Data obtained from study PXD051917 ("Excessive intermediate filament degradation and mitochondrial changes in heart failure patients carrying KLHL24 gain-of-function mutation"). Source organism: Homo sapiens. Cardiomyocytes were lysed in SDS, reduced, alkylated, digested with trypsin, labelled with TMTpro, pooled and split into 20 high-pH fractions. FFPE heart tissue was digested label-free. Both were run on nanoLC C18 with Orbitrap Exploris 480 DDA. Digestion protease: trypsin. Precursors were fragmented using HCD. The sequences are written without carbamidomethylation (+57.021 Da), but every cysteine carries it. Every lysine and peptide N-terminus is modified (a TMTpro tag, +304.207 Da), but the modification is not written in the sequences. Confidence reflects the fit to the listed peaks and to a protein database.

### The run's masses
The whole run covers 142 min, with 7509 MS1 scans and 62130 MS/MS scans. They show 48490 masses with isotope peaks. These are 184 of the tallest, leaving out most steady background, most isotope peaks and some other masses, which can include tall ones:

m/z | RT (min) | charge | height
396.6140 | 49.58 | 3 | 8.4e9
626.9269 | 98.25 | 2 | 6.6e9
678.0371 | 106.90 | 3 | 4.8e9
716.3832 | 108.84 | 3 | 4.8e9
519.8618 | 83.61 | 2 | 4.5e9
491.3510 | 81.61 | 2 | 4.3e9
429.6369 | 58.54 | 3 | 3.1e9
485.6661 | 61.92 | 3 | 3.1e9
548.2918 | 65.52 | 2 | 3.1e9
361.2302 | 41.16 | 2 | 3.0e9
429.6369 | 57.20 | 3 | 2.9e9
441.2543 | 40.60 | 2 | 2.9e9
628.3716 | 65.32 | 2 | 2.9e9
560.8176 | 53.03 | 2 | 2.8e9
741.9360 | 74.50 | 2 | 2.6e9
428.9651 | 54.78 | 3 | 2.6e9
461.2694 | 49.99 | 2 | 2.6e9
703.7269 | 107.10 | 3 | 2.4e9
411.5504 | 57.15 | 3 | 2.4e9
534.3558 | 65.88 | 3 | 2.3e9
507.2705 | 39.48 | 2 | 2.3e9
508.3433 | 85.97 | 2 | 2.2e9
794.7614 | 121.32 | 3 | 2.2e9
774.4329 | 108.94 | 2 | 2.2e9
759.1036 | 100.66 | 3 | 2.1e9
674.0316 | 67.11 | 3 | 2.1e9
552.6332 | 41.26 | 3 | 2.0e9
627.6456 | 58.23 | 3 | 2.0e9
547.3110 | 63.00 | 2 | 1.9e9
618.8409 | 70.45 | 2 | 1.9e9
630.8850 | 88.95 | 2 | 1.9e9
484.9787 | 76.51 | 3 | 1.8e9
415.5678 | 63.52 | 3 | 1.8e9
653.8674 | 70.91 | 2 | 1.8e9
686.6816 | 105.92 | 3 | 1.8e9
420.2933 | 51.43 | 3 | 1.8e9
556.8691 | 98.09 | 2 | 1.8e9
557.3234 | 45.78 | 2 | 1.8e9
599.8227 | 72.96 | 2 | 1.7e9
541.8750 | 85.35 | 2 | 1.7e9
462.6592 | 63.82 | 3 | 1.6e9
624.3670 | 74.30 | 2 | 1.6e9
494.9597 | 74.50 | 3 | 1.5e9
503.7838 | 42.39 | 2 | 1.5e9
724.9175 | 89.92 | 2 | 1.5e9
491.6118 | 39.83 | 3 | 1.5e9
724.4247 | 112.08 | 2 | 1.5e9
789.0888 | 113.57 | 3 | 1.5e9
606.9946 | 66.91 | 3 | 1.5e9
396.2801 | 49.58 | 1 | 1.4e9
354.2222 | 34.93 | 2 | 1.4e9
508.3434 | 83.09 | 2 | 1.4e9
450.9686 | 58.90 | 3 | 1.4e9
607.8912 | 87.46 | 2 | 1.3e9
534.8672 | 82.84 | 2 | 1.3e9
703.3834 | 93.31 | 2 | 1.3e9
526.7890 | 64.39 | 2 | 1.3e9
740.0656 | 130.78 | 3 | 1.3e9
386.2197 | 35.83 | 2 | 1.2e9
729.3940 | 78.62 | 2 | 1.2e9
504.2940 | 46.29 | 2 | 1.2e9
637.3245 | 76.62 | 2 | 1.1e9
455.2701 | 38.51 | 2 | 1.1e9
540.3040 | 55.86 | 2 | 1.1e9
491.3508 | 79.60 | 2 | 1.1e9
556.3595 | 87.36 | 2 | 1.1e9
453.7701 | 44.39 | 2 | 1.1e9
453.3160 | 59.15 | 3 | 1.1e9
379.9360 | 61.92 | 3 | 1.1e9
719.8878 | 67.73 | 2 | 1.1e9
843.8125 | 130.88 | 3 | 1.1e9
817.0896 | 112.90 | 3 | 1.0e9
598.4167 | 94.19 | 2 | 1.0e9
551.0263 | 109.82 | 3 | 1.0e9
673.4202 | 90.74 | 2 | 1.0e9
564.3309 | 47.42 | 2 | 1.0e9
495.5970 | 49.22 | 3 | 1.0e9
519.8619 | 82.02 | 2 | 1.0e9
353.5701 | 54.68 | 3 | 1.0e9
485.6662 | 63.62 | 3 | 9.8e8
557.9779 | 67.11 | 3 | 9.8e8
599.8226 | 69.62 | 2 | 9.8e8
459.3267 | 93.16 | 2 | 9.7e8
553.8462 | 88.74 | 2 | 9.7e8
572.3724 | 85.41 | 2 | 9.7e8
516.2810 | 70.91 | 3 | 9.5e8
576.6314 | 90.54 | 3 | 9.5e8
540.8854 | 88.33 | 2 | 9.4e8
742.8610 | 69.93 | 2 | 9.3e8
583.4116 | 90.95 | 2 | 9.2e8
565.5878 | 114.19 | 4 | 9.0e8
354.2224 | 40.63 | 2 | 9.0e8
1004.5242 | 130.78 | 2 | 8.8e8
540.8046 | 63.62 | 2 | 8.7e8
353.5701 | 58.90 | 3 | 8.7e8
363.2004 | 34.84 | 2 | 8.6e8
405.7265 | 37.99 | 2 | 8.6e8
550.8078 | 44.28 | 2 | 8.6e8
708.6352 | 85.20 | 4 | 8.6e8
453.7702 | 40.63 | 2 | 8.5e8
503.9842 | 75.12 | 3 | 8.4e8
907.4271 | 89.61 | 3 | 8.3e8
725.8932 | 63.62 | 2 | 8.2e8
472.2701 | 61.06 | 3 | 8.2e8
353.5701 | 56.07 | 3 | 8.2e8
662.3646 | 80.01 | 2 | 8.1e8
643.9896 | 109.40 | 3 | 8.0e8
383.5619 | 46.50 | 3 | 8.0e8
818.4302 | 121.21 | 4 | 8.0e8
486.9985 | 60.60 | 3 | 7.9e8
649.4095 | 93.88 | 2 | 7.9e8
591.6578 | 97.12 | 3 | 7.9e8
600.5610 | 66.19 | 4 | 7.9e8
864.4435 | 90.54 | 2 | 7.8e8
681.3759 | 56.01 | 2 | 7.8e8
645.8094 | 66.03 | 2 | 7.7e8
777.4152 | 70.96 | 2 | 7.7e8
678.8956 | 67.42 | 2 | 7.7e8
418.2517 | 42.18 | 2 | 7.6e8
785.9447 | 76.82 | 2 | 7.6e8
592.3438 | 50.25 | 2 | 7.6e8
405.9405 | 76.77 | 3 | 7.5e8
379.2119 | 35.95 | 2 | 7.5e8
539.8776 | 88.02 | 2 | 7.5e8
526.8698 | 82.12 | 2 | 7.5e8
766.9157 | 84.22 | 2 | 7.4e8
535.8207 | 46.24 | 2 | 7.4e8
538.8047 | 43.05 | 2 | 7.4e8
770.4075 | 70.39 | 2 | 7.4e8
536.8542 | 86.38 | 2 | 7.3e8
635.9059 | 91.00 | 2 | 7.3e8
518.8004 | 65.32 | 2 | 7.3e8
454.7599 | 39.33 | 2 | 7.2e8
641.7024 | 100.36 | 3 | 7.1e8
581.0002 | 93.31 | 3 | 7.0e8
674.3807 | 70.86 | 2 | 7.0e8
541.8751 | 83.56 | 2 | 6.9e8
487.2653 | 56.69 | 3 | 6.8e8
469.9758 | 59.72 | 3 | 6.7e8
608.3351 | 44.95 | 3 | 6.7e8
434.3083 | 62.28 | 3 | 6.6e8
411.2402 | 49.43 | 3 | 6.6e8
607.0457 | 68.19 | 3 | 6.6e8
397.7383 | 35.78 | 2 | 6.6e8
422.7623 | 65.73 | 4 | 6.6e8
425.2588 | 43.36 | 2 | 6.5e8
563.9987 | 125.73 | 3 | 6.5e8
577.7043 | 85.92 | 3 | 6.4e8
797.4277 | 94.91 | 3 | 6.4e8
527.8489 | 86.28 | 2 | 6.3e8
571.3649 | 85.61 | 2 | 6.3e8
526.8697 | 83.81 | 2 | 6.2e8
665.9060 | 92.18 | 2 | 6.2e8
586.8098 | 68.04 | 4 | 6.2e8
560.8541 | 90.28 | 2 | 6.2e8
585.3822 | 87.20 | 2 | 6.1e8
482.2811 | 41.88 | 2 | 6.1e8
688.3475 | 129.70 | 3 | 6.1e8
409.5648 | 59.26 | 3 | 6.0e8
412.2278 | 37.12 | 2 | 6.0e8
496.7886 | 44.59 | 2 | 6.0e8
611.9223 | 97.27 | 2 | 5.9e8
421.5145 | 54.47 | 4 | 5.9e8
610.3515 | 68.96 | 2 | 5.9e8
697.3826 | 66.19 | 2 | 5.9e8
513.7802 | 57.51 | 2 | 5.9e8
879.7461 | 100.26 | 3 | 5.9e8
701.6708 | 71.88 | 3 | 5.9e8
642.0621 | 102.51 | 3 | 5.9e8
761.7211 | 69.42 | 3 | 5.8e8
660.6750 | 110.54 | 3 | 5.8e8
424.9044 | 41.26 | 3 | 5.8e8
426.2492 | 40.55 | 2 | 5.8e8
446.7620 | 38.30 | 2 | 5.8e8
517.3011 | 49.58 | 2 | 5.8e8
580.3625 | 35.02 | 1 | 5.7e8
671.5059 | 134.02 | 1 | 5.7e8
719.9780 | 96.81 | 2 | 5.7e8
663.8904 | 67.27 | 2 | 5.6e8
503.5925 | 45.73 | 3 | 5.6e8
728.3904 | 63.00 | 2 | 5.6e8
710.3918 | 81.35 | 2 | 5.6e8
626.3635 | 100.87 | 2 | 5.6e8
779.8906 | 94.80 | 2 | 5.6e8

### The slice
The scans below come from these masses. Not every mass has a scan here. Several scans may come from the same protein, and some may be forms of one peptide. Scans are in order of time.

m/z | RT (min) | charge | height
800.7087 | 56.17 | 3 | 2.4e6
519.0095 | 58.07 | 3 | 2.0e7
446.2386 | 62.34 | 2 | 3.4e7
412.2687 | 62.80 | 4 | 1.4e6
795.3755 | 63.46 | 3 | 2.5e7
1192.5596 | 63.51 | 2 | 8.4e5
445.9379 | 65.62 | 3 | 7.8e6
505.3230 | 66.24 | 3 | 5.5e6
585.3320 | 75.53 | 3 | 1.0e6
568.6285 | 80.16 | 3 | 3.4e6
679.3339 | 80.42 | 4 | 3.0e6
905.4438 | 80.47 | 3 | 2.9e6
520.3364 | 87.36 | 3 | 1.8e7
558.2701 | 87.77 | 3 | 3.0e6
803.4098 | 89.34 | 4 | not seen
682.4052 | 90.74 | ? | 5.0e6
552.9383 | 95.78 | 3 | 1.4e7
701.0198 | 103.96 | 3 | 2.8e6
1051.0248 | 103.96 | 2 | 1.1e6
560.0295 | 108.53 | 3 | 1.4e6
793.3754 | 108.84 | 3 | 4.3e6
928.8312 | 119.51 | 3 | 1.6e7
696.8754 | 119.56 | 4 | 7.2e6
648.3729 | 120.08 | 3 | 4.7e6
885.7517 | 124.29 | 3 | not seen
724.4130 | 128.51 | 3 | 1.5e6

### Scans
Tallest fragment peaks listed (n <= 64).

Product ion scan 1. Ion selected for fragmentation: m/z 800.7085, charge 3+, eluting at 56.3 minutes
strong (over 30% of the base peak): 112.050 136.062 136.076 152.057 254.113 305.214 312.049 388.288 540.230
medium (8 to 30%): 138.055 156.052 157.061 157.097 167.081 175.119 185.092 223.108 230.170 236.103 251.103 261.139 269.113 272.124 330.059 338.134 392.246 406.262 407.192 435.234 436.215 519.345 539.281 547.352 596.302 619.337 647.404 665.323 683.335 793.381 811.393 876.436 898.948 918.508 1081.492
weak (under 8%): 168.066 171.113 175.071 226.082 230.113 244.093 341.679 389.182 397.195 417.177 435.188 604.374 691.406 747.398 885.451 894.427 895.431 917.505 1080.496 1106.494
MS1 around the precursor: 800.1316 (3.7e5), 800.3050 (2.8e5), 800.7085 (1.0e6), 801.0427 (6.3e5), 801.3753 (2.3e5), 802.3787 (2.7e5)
Proposed sequence: SM(ox)GSQEDDSGNKPSSYS
Conf.: probable, 90%
Also possible: none found
Source protein: COP9 signalosome complex subunit 3 (COPS3, Q9UNS2)
Ions assigned:
305.214	tag ion
540.230	y5
136.076	Imm-Y
683.335	b4
665.323	b4-H2O
392.246	b1
251.103	y2-H2O
596.302	b3
269.113	y2
539.281	b2
811.393	b5
793.381	b5-H2O
338.134	y3-H2O
619.337	b4-CH4SO
876.436	b6-CH4SO
747.398	b5-CH4SO
1106.494	b8-CH4SO

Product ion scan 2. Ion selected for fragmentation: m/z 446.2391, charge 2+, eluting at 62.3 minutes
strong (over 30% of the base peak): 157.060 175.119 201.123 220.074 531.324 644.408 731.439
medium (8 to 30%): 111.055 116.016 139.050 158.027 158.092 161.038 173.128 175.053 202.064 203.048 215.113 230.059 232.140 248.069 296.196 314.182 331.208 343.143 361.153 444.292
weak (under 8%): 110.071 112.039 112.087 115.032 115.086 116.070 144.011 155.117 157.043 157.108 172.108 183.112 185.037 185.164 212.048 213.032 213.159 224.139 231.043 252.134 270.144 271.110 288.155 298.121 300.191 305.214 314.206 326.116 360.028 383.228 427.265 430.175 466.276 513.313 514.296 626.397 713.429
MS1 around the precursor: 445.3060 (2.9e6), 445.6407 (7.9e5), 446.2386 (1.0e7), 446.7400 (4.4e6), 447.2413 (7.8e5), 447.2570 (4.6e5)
Proposed sequence: no confident match

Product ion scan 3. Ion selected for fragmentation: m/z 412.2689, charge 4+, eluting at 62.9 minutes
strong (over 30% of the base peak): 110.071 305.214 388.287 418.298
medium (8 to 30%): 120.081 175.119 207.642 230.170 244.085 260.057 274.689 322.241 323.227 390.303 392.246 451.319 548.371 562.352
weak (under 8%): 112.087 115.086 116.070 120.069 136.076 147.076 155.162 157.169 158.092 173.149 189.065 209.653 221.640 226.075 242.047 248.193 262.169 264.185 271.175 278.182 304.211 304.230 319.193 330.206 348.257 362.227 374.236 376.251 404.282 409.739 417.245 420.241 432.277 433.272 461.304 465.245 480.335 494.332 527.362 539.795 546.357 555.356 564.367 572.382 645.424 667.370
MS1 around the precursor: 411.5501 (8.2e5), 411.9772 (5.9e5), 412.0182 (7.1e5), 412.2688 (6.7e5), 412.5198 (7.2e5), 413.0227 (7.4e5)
Proposed sequence: none found

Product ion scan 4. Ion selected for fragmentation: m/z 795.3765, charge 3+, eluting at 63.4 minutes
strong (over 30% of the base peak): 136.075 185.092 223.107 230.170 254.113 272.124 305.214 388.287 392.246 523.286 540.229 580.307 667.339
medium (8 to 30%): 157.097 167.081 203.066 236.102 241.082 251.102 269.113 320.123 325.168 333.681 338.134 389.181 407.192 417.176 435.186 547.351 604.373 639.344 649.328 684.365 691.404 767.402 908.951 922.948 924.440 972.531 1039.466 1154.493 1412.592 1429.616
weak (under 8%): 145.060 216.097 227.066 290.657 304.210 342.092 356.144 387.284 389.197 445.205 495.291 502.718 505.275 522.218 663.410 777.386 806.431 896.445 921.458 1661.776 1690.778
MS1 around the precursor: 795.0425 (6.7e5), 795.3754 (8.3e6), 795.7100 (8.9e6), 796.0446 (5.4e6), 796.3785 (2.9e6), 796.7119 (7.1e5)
Relative to scan 1, the neutral mass is about 16.00 Da lighter. Shared peaks include scan 1's b1, y2 and y5. Moved by the same mass: scan 1's b2 to 523.286, b3 to 580.307, b4 to 667.339.
Proposed sequence: SMGSQEDDSGNKPSSYS
Conf.: secure, 99%
Also possible: none found
Source protein: COP9 signalosome complex subunit 3 (COPS3, Q9UNS2)
Ions assigned:
305.214	tag ion
580.307	b3
136.075	Imm-Y
254.113	int PSS-H2O
540.229	y5
667.339	b4
392.246	b1
523.286	b2
272.124	int PSS
185.092	int PS
251.102	y2-H2O
649.328	b4-H2O
167.081	int PS-H2O
157.097	int PS-CO
924.440	b6
269.113	y2
1154.493	b8
338.134	y3-H2O
604.373	int GNK
922.948	b12++
1039.466	b7
691.404	int SGNK
1412.592	b11
639.344	a4
547.351	int NK
435.186	int PSSY
203.066	int DS
972.531	y6
495.291	a2
777.386	b5-H2O
522.218	y5-H2O
356.144	y3
216.097	int SQ
505.275	b2-H2O
145.060	int GS
896.445	a6

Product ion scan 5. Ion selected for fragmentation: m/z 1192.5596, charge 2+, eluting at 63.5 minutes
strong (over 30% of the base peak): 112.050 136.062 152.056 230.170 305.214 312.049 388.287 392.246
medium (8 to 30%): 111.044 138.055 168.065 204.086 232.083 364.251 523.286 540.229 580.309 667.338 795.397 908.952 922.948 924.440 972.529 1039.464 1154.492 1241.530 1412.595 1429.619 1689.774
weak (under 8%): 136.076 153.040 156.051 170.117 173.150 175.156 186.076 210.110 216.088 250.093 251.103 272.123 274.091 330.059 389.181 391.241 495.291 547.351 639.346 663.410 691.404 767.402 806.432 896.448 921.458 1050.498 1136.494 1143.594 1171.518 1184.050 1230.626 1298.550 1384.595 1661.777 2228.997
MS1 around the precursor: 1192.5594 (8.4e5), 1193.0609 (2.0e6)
Same neutral mass as scan 4, at another charge and at about the same time. The peaks in common include scan 4's b4, b6, b7, b8, b11, b12++, y5 and y6.
Proposed sequence: SMGSQEDDSGNKPSSYS
Conf.: secure, 99%
Also possible: none found
Source protein: COP9 signalosome complex subunit 3 (COPS3, Q9UNS2)
Ions assigned:
392.246	b1
305.214	tag ion
1154.492	b8
922.948	b12++
523.286	b2
1039.464	b7
795.397	b5
667.338	b4
972.529	y6
1412.595	b11
580.309	b3
924.440	b6
540.229	y5
364.251	a1
1241.530	b9
1230.626	y9
495.291	a2
691.404	int SGNK
1298.550	b10
136.076	Imm-Y
1143.594	y8
272.123	int PSS
639.346	a4
767.402	a5
896.448	a6
1384.595	a11
1184.050	precursor-NH3++
251.103	y2-H2O

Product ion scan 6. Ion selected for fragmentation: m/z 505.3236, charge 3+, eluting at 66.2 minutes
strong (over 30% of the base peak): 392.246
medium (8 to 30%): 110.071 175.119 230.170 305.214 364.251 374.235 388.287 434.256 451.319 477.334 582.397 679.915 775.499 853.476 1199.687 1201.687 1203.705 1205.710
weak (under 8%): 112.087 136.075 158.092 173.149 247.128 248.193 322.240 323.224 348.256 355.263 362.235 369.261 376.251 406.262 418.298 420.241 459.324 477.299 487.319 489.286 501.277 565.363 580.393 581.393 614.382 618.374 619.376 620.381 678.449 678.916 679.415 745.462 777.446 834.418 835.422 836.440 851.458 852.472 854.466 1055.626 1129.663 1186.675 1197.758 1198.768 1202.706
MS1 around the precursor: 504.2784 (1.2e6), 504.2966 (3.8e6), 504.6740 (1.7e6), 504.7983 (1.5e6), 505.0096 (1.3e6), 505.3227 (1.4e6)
Proposed sequence: none found

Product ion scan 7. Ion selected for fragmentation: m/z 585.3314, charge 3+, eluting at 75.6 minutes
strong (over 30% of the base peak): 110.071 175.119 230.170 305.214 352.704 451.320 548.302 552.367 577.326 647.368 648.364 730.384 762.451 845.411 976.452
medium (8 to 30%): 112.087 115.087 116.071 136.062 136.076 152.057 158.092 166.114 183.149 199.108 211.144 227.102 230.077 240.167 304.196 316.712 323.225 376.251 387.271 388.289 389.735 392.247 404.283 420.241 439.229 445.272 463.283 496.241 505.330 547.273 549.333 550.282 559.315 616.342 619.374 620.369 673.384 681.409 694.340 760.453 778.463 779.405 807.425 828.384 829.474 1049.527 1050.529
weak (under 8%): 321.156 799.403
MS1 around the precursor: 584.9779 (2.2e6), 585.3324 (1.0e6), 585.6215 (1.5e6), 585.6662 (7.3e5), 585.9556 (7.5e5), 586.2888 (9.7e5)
Proposed sequence: DQVLSEPETK
Conf.: secure, 99%
Also possible: none found
Source protein: Proline-rich protein 14 (PRR14, Q9BWN1)
Ions assigned:
647.368	b3
548.302	b2
451.320	y1
305.214	tag ion
552.367	y2
420.241	b1
778.463	y4
681.409	y3
760.453	b4
619.374	a3
392.247	a1
829.474	b5-H2O
389.735	y4++

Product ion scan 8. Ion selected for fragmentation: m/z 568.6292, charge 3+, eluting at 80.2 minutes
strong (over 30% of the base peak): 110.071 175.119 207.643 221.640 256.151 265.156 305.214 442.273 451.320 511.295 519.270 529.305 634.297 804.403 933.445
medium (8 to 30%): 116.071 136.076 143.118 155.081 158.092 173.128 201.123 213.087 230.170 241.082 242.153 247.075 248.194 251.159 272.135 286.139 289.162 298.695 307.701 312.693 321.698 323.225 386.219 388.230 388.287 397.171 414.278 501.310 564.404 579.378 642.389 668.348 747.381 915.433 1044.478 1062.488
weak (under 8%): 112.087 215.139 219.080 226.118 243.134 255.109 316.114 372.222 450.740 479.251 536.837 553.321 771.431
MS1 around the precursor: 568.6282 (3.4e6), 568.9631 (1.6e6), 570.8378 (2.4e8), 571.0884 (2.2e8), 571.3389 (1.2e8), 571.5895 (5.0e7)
Proposed sequence: HSLEEGLDMVNR
Conf.: secure, 99%
Also possible: none found
Source protein: PABIR family member 2 (PABIR2, Q7Z309)
Ions assigned:
221.640	b1++
265.156	b2++
110.071	Imm-H
442.273	b1
519.270	y4
529.305	b2
256.151	b2-H2O++
634.297	y5
804.403	y7
175.119	y1
511.295	b2-H2O
305.214	tag ion
933.445	y8
386.219	b4++
173.128	int SL-CO
272.135	y2-NH3
1062.488	y9
414.278	a1
312.693	b3-H2O++
388.230	y3
321.698	b3++
289.162	y2
286.139	int GLD
642.389	b3
747.381	y6
201.123	int SL
501.310	a2
915.433	y8-H2O
1044.478	y9-H2O
247.075	int DM
158.092	y1-NH3
112.087	Imm-R-NH3
479.251	b6++
771.431	b4
219.080	int DM-CO
243.134	int LE
215.139	int LE-CO
316.114	int EEG
450.740	b5++

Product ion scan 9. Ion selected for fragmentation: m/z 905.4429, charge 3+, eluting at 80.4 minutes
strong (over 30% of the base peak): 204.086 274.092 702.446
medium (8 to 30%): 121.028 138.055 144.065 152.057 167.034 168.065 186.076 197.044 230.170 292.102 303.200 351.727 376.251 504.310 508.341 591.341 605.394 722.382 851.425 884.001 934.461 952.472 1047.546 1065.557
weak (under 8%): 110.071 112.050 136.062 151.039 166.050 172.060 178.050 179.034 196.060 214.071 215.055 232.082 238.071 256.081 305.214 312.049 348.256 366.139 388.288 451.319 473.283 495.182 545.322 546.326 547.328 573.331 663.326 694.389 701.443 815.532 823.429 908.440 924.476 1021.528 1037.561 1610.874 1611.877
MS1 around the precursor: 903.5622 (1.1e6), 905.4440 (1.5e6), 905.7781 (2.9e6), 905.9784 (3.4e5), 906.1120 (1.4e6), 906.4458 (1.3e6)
Proposed sequence: AQSMETLPPGK + O-linked sugar of composition HexNAc1Hex1NeuAc2 (+947.323 Da) (site open)
Conf.: probable, 90%
Also possible: none found
Source protein: Polypeptide N-acetylgalactosaminyltransferase 2 (GALNT2, Q10471)
Ions assigned:
702.446	y4
274.092	NeuAc-H2O
204.086	HexNAc
952.472	b6
605.394	y3
884.001	Y0++
186.076	HexNAc-H2O
1065.557	b7
351.727	y4++
292.102	NeuAc
851.425	b5
138.055	HexNAc fragment
934.461	b6-H2O
144.065	HexNAc fragment
376.251	b1
508.341	y2
591.341	b3
1047.546	b7-H2O
722.382	b4
504.310	b2
168.065	HexNAc-2H2O
303.200	y3++
305.214	tag ion
451.319	y1
1037.561	a7
815.532	y5
924.476	a6
348.256	a1
366.139	HexHexNAc
694.389	a4
823.429	a5
573.331	b3-H2O

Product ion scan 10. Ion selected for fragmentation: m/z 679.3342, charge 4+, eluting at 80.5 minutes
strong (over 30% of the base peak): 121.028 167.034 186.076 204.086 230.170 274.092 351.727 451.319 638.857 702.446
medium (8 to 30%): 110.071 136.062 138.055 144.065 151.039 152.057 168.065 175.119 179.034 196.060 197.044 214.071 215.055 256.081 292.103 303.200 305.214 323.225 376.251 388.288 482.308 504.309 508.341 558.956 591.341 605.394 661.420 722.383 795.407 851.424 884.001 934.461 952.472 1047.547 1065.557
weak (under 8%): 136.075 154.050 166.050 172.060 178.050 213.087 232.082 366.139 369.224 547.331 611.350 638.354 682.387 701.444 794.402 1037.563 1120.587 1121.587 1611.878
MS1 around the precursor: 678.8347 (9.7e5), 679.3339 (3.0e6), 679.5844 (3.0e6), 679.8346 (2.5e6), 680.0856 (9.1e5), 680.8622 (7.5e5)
Proposed sequence: AQSMETLPPGK, carrying O-linked sugar of composition HexNAc1Hex1NeuAc2 (+947.323 Da) at an undetermined site
Conf.: probable, 90%
Also possible: none found
Source protein: Polypeptide N-acetylgalactosaminyltransferase 2 (GALNT2, Q10471)
Ions assigned:
274.092	NeuAc-H2O
702.446	y4
451.319	y1
204.086	HexNAc
351.727	y4++
186.076	HexNAc-H2O
952.472	b6
605.394	y3
884.001	Y0++
1065.557	b7
138.055	HexNAc fragment
303.200	y3++
144.065	HexNAc fragment
292.103	NeuAc
851.424	b5
305.214	tag ion
591.341	b3
934.461	b6-H2O
508.341	y2
504.309	b2
1047.547	b7-H2O
722.383	b4
168.065	HexNAc-2H2O
376.251	b1
1037.563	a7
366.139	HexHexNAc

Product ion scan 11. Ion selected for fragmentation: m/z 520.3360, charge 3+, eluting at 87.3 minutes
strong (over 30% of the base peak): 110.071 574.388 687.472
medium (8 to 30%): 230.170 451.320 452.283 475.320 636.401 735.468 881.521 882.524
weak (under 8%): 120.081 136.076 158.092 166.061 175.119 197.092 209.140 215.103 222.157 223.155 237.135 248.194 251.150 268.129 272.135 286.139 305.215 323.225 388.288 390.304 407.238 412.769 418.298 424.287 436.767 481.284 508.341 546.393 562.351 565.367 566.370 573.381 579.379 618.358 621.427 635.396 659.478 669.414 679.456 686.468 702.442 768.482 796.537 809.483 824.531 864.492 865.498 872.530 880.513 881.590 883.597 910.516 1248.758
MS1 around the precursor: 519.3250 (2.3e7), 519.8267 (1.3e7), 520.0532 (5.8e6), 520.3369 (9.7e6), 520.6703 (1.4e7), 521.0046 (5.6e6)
Proposed sequence: LGVLHVGQK
Conf.: secure, 99%
Also possible: none found
Source protein: Phosphatidylinositol-3-phosphatase SAC1 (SACM1L, Q9NTJ5)
Ions assigned:
110.071	Imm-H
687.472	b4
574.388	b3
636.401	y3
475.320	b2
451.320	y1
735.468	y4
546.393	a3
305.215	tag ion
418.298	b1
412.769	b5++
209.140	int HV-CO
659.478	a4
237.135	int HV
579.379	y2
251.150	int LH
824.531	b5
390.304	a1
872.530	y5
407.238	int GVLH
562.351	y2-NH3
436.767	y5++
796.537	a5
223.155	int LH-CO

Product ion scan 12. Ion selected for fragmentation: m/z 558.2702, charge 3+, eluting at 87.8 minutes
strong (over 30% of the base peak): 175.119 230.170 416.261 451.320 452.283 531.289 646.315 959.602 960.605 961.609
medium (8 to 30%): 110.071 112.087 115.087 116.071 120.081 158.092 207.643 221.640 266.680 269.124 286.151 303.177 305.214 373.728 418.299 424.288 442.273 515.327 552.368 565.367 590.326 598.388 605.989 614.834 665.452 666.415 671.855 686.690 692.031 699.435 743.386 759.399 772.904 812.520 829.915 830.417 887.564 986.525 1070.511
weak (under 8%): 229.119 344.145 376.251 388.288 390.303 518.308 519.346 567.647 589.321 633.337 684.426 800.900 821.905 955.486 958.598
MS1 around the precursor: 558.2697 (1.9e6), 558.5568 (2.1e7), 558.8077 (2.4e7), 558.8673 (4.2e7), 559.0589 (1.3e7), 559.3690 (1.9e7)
Proposed sequence: HEEEFDLFM(ox)R
Conf.: uncertain, 60%
Also possible: none found
Source protein: SWI/SNF-related matrix-associated actin-dependent regulator of chromatin subfamily A member 4 (SMARCA4, P51532), if the peptide is right
Ions assigned:
175.119	y1
305.214	tag ion
112.087	Imm-R-NH3
221.640	b1++
158.092	y1-NH3
120.081	Imm-F
442.273	b1
110.071	Imm-H
518.308	y4-CH4SO
633.337	y5-CH4SO
Probable second peptide in the scan: ARVDVERDNLLDDLQR (4+), giving y2 303.177, y3 416.261, y4 531.289, y5 646.315, y6 759.399, y8 986.525

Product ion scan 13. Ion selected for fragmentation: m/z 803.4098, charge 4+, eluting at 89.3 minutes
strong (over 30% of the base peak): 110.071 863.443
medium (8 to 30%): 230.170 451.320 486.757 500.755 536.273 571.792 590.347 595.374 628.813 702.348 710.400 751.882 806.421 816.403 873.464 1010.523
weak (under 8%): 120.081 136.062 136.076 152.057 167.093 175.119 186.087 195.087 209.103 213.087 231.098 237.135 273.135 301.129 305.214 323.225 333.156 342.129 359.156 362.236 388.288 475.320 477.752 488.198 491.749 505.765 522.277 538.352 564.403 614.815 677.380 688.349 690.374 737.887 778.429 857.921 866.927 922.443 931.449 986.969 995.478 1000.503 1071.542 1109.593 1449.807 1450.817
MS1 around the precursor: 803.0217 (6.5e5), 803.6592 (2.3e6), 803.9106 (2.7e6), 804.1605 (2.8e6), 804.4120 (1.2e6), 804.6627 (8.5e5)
Proposed sequence: GIDSEGHAANFVETEQIVHYNGSK
Conf.: secure, 99%
Also possible: none found
Source protein: Phosphatidylinositol-3-phosphatase SAC1 (SACM1L, Q9NTJ5)
Ions assigned:
110.071	Imm-H
863.443	b6
500.755	b7++
595.374	y3
702.348	b11++
628.813	b10++
536.273	b8++
571.792	b9++
806.421	b5
590.347	b3
451.320	y1
751.882	b12++
816.403	b13++
305.214	tag ion
167.093	int GH-CO
995.478	b16++
677.380	b4
931.449	b15++
301.129	int HY
237.135	int VH
538.352	y2
857.921	b14-H2O++
120.081	Imm-F
273.135	int HY-CO
136.076	Imm-Y
1000.503	b7
359.156	int TEQ
1071.542	b8
866.927	b14++
475.320	b2
231.098	int ET
213.087	int ET-H2O
186.087	int AN
922.443	b15-H2O++
778.429	a5
209.103	int HA
491.749	b7-H2O++
195.087	int GH
362.236	b1
333.156	int ANF
488.198	int ETEQ
986.969	b16-NH3++

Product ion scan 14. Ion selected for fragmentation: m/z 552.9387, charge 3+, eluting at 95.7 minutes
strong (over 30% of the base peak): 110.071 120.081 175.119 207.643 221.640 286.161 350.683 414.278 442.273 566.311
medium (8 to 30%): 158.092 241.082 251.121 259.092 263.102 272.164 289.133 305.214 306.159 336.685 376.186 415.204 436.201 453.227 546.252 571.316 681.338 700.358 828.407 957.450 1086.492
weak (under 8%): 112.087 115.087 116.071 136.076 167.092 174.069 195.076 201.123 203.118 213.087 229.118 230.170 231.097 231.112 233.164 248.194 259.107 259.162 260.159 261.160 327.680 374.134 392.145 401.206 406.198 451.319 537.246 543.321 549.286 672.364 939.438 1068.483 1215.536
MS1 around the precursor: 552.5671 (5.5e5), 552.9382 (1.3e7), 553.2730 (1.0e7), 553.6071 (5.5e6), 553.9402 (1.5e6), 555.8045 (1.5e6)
Proposed sequence: HEEEFDLFMR
Conf.: secure, 99%
Also possible: none found
Source protein: SWI/SNF-related matrix-associated actin-dependent regulator of chromatin subfamily A member 4 (SMARCA4, P51532)
Ions assigned:
442.273	b1
221.640	b1++
120.081	Imm-F
566.311	y4
110.071	Imm-H
286.161	b2++
175.119	y1
350.683	b3++
414.278	a1
681.338	y5
305.214	tag ion
828.407	y6
453.227	y3
289.133	y2-NH3
571.316	b2
957.450	y7
415.204	b4++
241.082	int EE-H2O
158.092	y1-NH3
376.186	int FDL
1086.492	y8
306.159	y2
546.252	b6++
436.201	y3-NH3
259.092	int EE
700.358	b3
263.102	int FD
231.097	int EE-CO
229.118	int DL
201.123	int DL-CO
939.438	y7-H2O
112.087	Imm-R-NH3
537.246	b6-H2O++
1215.536	y9
392.145	int EFD
374.134	int EFD-H2O
261.160	int LF
233.164	int LF-CO
406.198	b4-H2O++
543.321	a2
549.286	y4-NH3
672.364	a3
1068.483	y8-H2O

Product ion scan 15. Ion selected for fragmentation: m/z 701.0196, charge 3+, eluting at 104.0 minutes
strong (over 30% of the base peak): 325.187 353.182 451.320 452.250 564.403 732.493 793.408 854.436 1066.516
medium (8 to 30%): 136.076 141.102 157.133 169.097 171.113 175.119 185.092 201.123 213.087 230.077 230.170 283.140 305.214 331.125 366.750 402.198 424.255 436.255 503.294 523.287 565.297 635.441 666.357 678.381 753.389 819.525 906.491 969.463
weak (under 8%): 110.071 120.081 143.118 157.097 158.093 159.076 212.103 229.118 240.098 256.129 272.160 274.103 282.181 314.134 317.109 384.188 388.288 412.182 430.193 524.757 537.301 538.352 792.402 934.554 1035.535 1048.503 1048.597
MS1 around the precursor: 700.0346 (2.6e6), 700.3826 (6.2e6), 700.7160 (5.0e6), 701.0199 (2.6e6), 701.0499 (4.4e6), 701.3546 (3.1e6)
Proposed sequence: MELDLEPDTSYGGTLR
Conf.: secure, 99%
Also possible: none found
Source protein: PABIR family member 2 (PABIR2, Q7Z309)
Ions assigned:
793.408	b4
1066.516	y10
854.436	y8
565.297	b2
175.119	y1
753.389	y7
503.294	y5
969.463	y9
666.357	y6
136.076	Imm-Y
436.255	b1
305.214	tag ion
906.491	b5
678.381	b3
1035.535	b6
314.134	int PDT
272.160	int GTL
537.301	a2
524.757	y10-H2O++
1048.503	y10-H2O
158.093	y1-NH3

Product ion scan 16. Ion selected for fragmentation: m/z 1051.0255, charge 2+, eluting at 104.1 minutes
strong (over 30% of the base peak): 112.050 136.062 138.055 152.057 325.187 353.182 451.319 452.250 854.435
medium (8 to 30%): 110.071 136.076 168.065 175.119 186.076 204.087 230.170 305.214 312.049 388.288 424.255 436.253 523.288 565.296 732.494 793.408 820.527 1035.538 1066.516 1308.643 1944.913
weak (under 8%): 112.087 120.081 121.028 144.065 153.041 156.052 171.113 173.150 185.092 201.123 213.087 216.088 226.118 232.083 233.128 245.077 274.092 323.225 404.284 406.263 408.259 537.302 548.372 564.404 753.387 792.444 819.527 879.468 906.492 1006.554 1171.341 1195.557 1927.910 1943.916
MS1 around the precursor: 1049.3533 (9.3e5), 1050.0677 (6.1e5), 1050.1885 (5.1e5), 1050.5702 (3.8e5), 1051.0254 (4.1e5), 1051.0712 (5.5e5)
The same neutral mass as scan 15, in a different charge state and at about the same time. The peaks in common include that scan's b2, b4, b5, b6, y1, y7, y8 and y10.
Proposed sequence: MELDLEPDTSYGGTLR
Conf.: secure, 99%
Also possible: none found
Source protein: PABIR family member 2 (PABIR2, Q7Z309)
Ions assigned:
854.435	y8
1066.516	y10
175.119	y1
1308.643	y12
305.214	tag ion
793.408	b4
136.076	Imm-Y
436.253	b1
1035.538	b6
565.296	b2
1195.557	y11
537.302	a2
408.259	a1
906.492	b5
753.387	y7
112.087	Imm-R-NH3

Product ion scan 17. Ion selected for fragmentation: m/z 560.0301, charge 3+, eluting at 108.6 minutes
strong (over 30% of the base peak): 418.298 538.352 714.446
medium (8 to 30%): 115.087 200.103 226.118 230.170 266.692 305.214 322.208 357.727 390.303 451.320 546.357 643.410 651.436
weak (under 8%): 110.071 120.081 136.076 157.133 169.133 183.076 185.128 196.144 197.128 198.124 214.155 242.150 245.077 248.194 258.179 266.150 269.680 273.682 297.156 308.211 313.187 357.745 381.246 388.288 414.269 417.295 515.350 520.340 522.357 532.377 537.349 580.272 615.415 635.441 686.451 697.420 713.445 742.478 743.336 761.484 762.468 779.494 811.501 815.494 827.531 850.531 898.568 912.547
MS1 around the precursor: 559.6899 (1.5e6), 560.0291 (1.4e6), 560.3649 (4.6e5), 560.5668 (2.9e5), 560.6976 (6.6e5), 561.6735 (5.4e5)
Proposed sequence: LQPVSTILAK
Conf.: secure, 99%
Also possible: none found
Source protein: Probable helicase with zinc finger domain (HELZ, P42694)
Ions assigned:
418.298	b1
643.410	b3
451.320	y1
546.357	b2
390.303	a1
305.214	tag ion
522.357	y2
635.441	y3
615.415	a3
912.547	b6-H2O
742.478	b4
811.501	b5-H2O
Probable second peptide in the scan: IPQAIAQLSK (3+), giving b2 515.350, y2 538.352, y3 651.436, b4 714.446, y4 779.494, b5 827.531, y5 850.531, b6 898.568

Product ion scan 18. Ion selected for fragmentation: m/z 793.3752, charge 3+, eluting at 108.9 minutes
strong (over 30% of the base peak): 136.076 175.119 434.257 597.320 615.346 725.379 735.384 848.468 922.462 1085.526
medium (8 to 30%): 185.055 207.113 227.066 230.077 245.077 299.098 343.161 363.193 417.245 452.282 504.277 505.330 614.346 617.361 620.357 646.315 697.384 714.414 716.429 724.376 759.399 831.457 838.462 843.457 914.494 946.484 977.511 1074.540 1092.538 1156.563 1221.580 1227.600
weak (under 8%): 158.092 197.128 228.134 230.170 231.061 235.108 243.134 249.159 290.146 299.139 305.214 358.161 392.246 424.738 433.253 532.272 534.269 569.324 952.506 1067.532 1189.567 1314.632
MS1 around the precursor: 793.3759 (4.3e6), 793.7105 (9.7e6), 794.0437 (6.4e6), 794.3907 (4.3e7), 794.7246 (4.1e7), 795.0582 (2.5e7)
Proposed sequence: FYVEACDDGADDVLTIDR
Conf.: secure, 99%
Also possible: none found
Source protein: Phosphatidylinositol-3-phosphatase SAC1 (SACM1L, Q9NTJ5)
Ions assigned:
136.076	Imm-Y
175.119	y1
615.346	b2
714.414	b3
843.457	b4
452.282	b1
716.429	y6
617.361	y5
504.277	y4
946.484	y8
914.494	b5
831.457	y7
290.146	y2
305.214	tag ion
1189.567	precursor++
158.092	y1-NH3

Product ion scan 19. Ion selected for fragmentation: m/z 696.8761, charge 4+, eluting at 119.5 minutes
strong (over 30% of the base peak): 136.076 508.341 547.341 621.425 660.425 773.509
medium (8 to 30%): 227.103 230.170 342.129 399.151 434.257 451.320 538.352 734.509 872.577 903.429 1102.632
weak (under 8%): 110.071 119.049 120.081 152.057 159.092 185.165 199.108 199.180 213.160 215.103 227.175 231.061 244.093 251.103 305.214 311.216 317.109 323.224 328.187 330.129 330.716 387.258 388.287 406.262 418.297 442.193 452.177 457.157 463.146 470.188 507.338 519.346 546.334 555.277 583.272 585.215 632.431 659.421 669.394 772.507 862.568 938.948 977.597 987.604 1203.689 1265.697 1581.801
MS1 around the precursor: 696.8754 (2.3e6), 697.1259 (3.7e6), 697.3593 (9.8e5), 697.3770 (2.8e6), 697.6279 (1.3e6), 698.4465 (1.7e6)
Proposed sequence: EIILVDDYSNDPEDGALLGK
Conf.: secure, 99%
Also possible: none found
Source protein: Polypeptide N-acetylgalactosaminyltransferase 2 (GALNT2, Q10471)
Ions assigned:
508.341	y2
660.425	b3
773.509	b4
547.341	b2
621.425	y3
136.076	Imm-Y
451.320	y1
434.257	b1
342.129	int DPE
1102.632	b7
872.577	b5
227.103	int PE
734.509	y4
399.151	int PEDG
305.214	tag ion
470.188	int PEDGA
330.129	int VDD
987.604	b6
632.431	a3
199.108	int PE-CO
251.103	int YS
199.180	int II-CO
519.346	a2
185.165	int LV-CO
244.093	int DGA
213.160	int LV
862.568	y6
317.109	int SND
583.272	int PEDGAL
328.187	int LVD
1581.801	b11
215.103	int VD
1265.697	b8
406.262	a1
227.175	int II
977.597	y7
457.157	int DPED
231.061	int DD
311.216	y3++
1203.689	y9

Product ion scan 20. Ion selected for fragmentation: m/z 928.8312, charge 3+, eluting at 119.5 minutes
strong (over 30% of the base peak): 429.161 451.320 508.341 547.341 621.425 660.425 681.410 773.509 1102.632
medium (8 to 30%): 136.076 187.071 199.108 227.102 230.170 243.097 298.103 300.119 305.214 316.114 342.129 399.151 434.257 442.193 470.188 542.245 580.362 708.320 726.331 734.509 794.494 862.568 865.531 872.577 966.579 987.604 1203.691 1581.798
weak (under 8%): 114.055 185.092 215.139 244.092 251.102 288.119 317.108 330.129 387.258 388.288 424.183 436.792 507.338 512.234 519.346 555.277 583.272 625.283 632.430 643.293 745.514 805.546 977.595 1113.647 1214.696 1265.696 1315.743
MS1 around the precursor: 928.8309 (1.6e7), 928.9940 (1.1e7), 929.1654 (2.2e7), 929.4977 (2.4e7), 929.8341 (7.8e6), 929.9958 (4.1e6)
Same neutral mass as scan 19, at another charge and at about the same time. Recurring here: scan 19's b11, y1, y2, y3, y4, y6, y7 and y9.
Proposed sequence: EIILVDDYSNDPEDGALLGK
Conf.: secure, 99%
Also possible: none found
Source protein: Polypeptide N-acetylgalactosaminyltransferase 2 (GALNT2, Q10471)
Ions assigned:
508.341	y2
660.425	b3
773.509	b4
621.425	y3
451.320	y1
547.341	b2
1102.632	b7
872.577	b5
136.076	Imm-Y
434.257	b1
342.129	int DPE
734.509	y4
227.102	int PE
987.604	b6
399.151	int PEDG
305.214	tag ion
862.568	y6
470.188	int PEDGA
199.108	int PE-CO
1203.691	y9
1581.798	b11
1265.696	b8
977.595	y7
805.546	y5
632.430	a3
330.129	int VDD
519.346	a2
244.092	int DGA
583.272	int PEDGAL
251.102	int YS
317.108	int SND
745.514	a4

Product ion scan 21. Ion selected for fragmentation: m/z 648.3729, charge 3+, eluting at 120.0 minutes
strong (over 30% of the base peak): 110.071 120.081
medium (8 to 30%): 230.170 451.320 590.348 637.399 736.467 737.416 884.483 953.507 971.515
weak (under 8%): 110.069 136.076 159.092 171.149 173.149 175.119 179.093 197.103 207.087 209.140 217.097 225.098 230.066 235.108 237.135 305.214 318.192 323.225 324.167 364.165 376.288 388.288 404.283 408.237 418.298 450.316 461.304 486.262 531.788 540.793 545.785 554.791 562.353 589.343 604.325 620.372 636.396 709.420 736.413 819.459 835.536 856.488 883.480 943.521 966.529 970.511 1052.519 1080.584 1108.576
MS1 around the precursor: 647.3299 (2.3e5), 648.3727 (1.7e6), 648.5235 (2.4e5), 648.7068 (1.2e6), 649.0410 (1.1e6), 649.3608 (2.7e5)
Proposed sequence: VGEFFSHVVWK
Conf.: secure, 99%
Also possible: none found
Source protein: Phosphatidylinositol-3-phosphatase SAC1 (SACM1L, Q9NTJ5)
Ions assigned:
110.071	Imm-H
120.081	Imm-F
971.515	b6
737.416	b4
637.399	y2
451.320	y1
736.467	y3
590.348	b3
953.507	b6-H2O
884.483	b5
404.283	b1
554.791	b7++
545.785	b7-H2O++
197.103	int SH-CO
835.536	y4
305.214	tag ion
943.521	a6
856.488	a5
709.420	a4
225.098	int SH
209.140	int HV-CO
237.135	int HV
461.304	b2
324.167	int SHV
562.353	a3
159.092	Imm-W
376.288	a1
1108.576	b7
604.325	b8++
217.097	int FS-H2O
207.087	int SH-H2O
235.108	int FS
620.372	y2-NH3
1080.584	a7

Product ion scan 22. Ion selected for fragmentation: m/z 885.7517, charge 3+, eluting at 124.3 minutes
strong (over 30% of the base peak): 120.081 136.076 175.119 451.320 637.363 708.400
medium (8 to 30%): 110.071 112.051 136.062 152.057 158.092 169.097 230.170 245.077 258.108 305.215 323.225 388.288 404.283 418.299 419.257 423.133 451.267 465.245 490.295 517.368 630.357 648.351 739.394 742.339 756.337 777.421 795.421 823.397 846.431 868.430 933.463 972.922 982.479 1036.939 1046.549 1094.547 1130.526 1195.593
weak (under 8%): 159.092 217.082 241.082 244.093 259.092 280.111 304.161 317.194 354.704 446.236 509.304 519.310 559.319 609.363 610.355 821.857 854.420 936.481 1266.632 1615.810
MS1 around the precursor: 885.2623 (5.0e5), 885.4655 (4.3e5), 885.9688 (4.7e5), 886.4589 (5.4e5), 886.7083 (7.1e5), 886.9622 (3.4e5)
Proposed sequence: unidentified

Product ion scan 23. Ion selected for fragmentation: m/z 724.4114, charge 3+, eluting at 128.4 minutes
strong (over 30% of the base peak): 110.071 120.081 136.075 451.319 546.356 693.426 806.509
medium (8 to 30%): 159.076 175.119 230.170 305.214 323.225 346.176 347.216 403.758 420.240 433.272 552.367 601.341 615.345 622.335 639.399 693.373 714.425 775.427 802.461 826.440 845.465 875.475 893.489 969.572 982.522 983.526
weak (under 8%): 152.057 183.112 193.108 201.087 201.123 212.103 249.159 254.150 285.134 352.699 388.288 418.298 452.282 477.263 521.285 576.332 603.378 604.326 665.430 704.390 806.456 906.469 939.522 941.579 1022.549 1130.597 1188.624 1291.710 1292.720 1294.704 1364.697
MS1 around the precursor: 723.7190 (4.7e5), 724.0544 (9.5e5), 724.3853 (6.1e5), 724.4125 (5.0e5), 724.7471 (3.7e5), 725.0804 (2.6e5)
Proposed sequence: QLFLYLSAEYSTK
Conf.: secure, 99%
Also possible: none found
Source protein: Signal peptidase complex subunit 3 (SPCS3, P61009)
Ions assigned:
136.075	Imm-Y
120.081	Imm-F
806.509	b4
693.426	b3
451.319	y1
546.356	b2
969.572	b5
639.399	y3
552.367	y2
433.272	b1
802.461	y4
305.214	tag ion
159.076	int SA
201.123	int LS
201.087	int AE
183.112	int LS-H2O
665.430	a3
941.579	a5
Probable second peptide in the scan: DTTALSFFHMLNGAALR (3+), giving y1 175.119, b2 521.285, y6 601.341, b3 622.335, b4 693.373, y7 714.425, b5 806.456, y8 845.465, b6 893.489, y9 982.522

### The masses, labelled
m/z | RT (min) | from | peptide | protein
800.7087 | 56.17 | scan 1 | SM(ox)GSQEDDSGNKPSSYS | COPS3
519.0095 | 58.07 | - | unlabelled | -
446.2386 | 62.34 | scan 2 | unlabelled | -
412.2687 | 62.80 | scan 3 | unlabelled | -
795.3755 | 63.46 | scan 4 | SMGSQEDDSGNKPSSYS | COPS3
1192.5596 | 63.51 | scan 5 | SMGSQEDDSGNKPSSYS | COPS3
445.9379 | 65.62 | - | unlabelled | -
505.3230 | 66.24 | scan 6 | unlabelled | -
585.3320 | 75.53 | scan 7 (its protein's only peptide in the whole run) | DQVLSEPETK | PRR14 (rests on one peptide)
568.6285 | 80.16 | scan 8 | HSLEEGLDMVNR | PABIR2
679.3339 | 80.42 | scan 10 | AQSMETLPPGK + O-linked sugar of composition HexNAc1Hex1NeuAc2 (+947.323 Da) (site open) | GALNT2
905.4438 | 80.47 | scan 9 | AQSMETLPPGK with O-linked sugar of composition HexNAc1Hex1NeuAc2 (+947.323 Da) (unlocalised) | GALNT2
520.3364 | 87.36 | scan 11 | LGVLHVGQK | SACM1L
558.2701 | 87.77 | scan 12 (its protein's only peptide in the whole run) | HEEEFDLFM(ox)R (uncertain) | SMARCA4, if the peptide is right (rests on one peptide)
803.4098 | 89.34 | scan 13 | GIDSEGHAANFVETEQIVHYNGSK | SACM1L
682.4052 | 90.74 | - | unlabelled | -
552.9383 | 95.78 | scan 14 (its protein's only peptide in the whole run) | HEEEFDLFMR | SMARCA4 (rests on one peptide)
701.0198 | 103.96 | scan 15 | MELDLEPDTSYGGTLR | PABIR2
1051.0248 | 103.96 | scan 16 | MELDLEPDTSYGGTLR | PABIR2
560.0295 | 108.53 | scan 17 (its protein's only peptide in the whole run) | LQPVSTILAK | HELZ (rests on one peptide)
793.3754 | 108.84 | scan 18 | FYVEACDDGADDVLTIDR | SACM1L
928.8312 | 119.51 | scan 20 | EIILVDDYSNDPEDGALLGK | GALNT2
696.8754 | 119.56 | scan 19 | EIILVDDYSNDPEDGALLGK | GALNT2
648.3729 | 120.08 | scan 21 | VGEFFSHVVWK | SACM1L
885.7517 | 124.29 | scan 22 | unlabelled | -
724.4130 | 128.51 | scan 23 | QLFLYLSAEYSTK | SPCS3

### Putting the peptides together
- Scans 8, 15 and 16: 2 peptides of PABIR family member 2 (PABIR2, Q7Z309). These scans cover residues 6-21 and 57-68 of its 247 residues.
- Scans 9, 10, 19 and 20: 2 peptides of Polypeptide N-acetylgalactosaminyltransferase 2 (GALNT2, Q10471). These scans cover residues 65-75 and 170-189 of its 571 residues.
- Scans 11, 13, 18 and 21: 4 peptides of Phosphatidylinositol-3-phosphatase SAC1 (SACM1L, Q9NTJ5). These scans cover residues 18-35, 81-91, 227-250 and 415-423 of its 587 residues.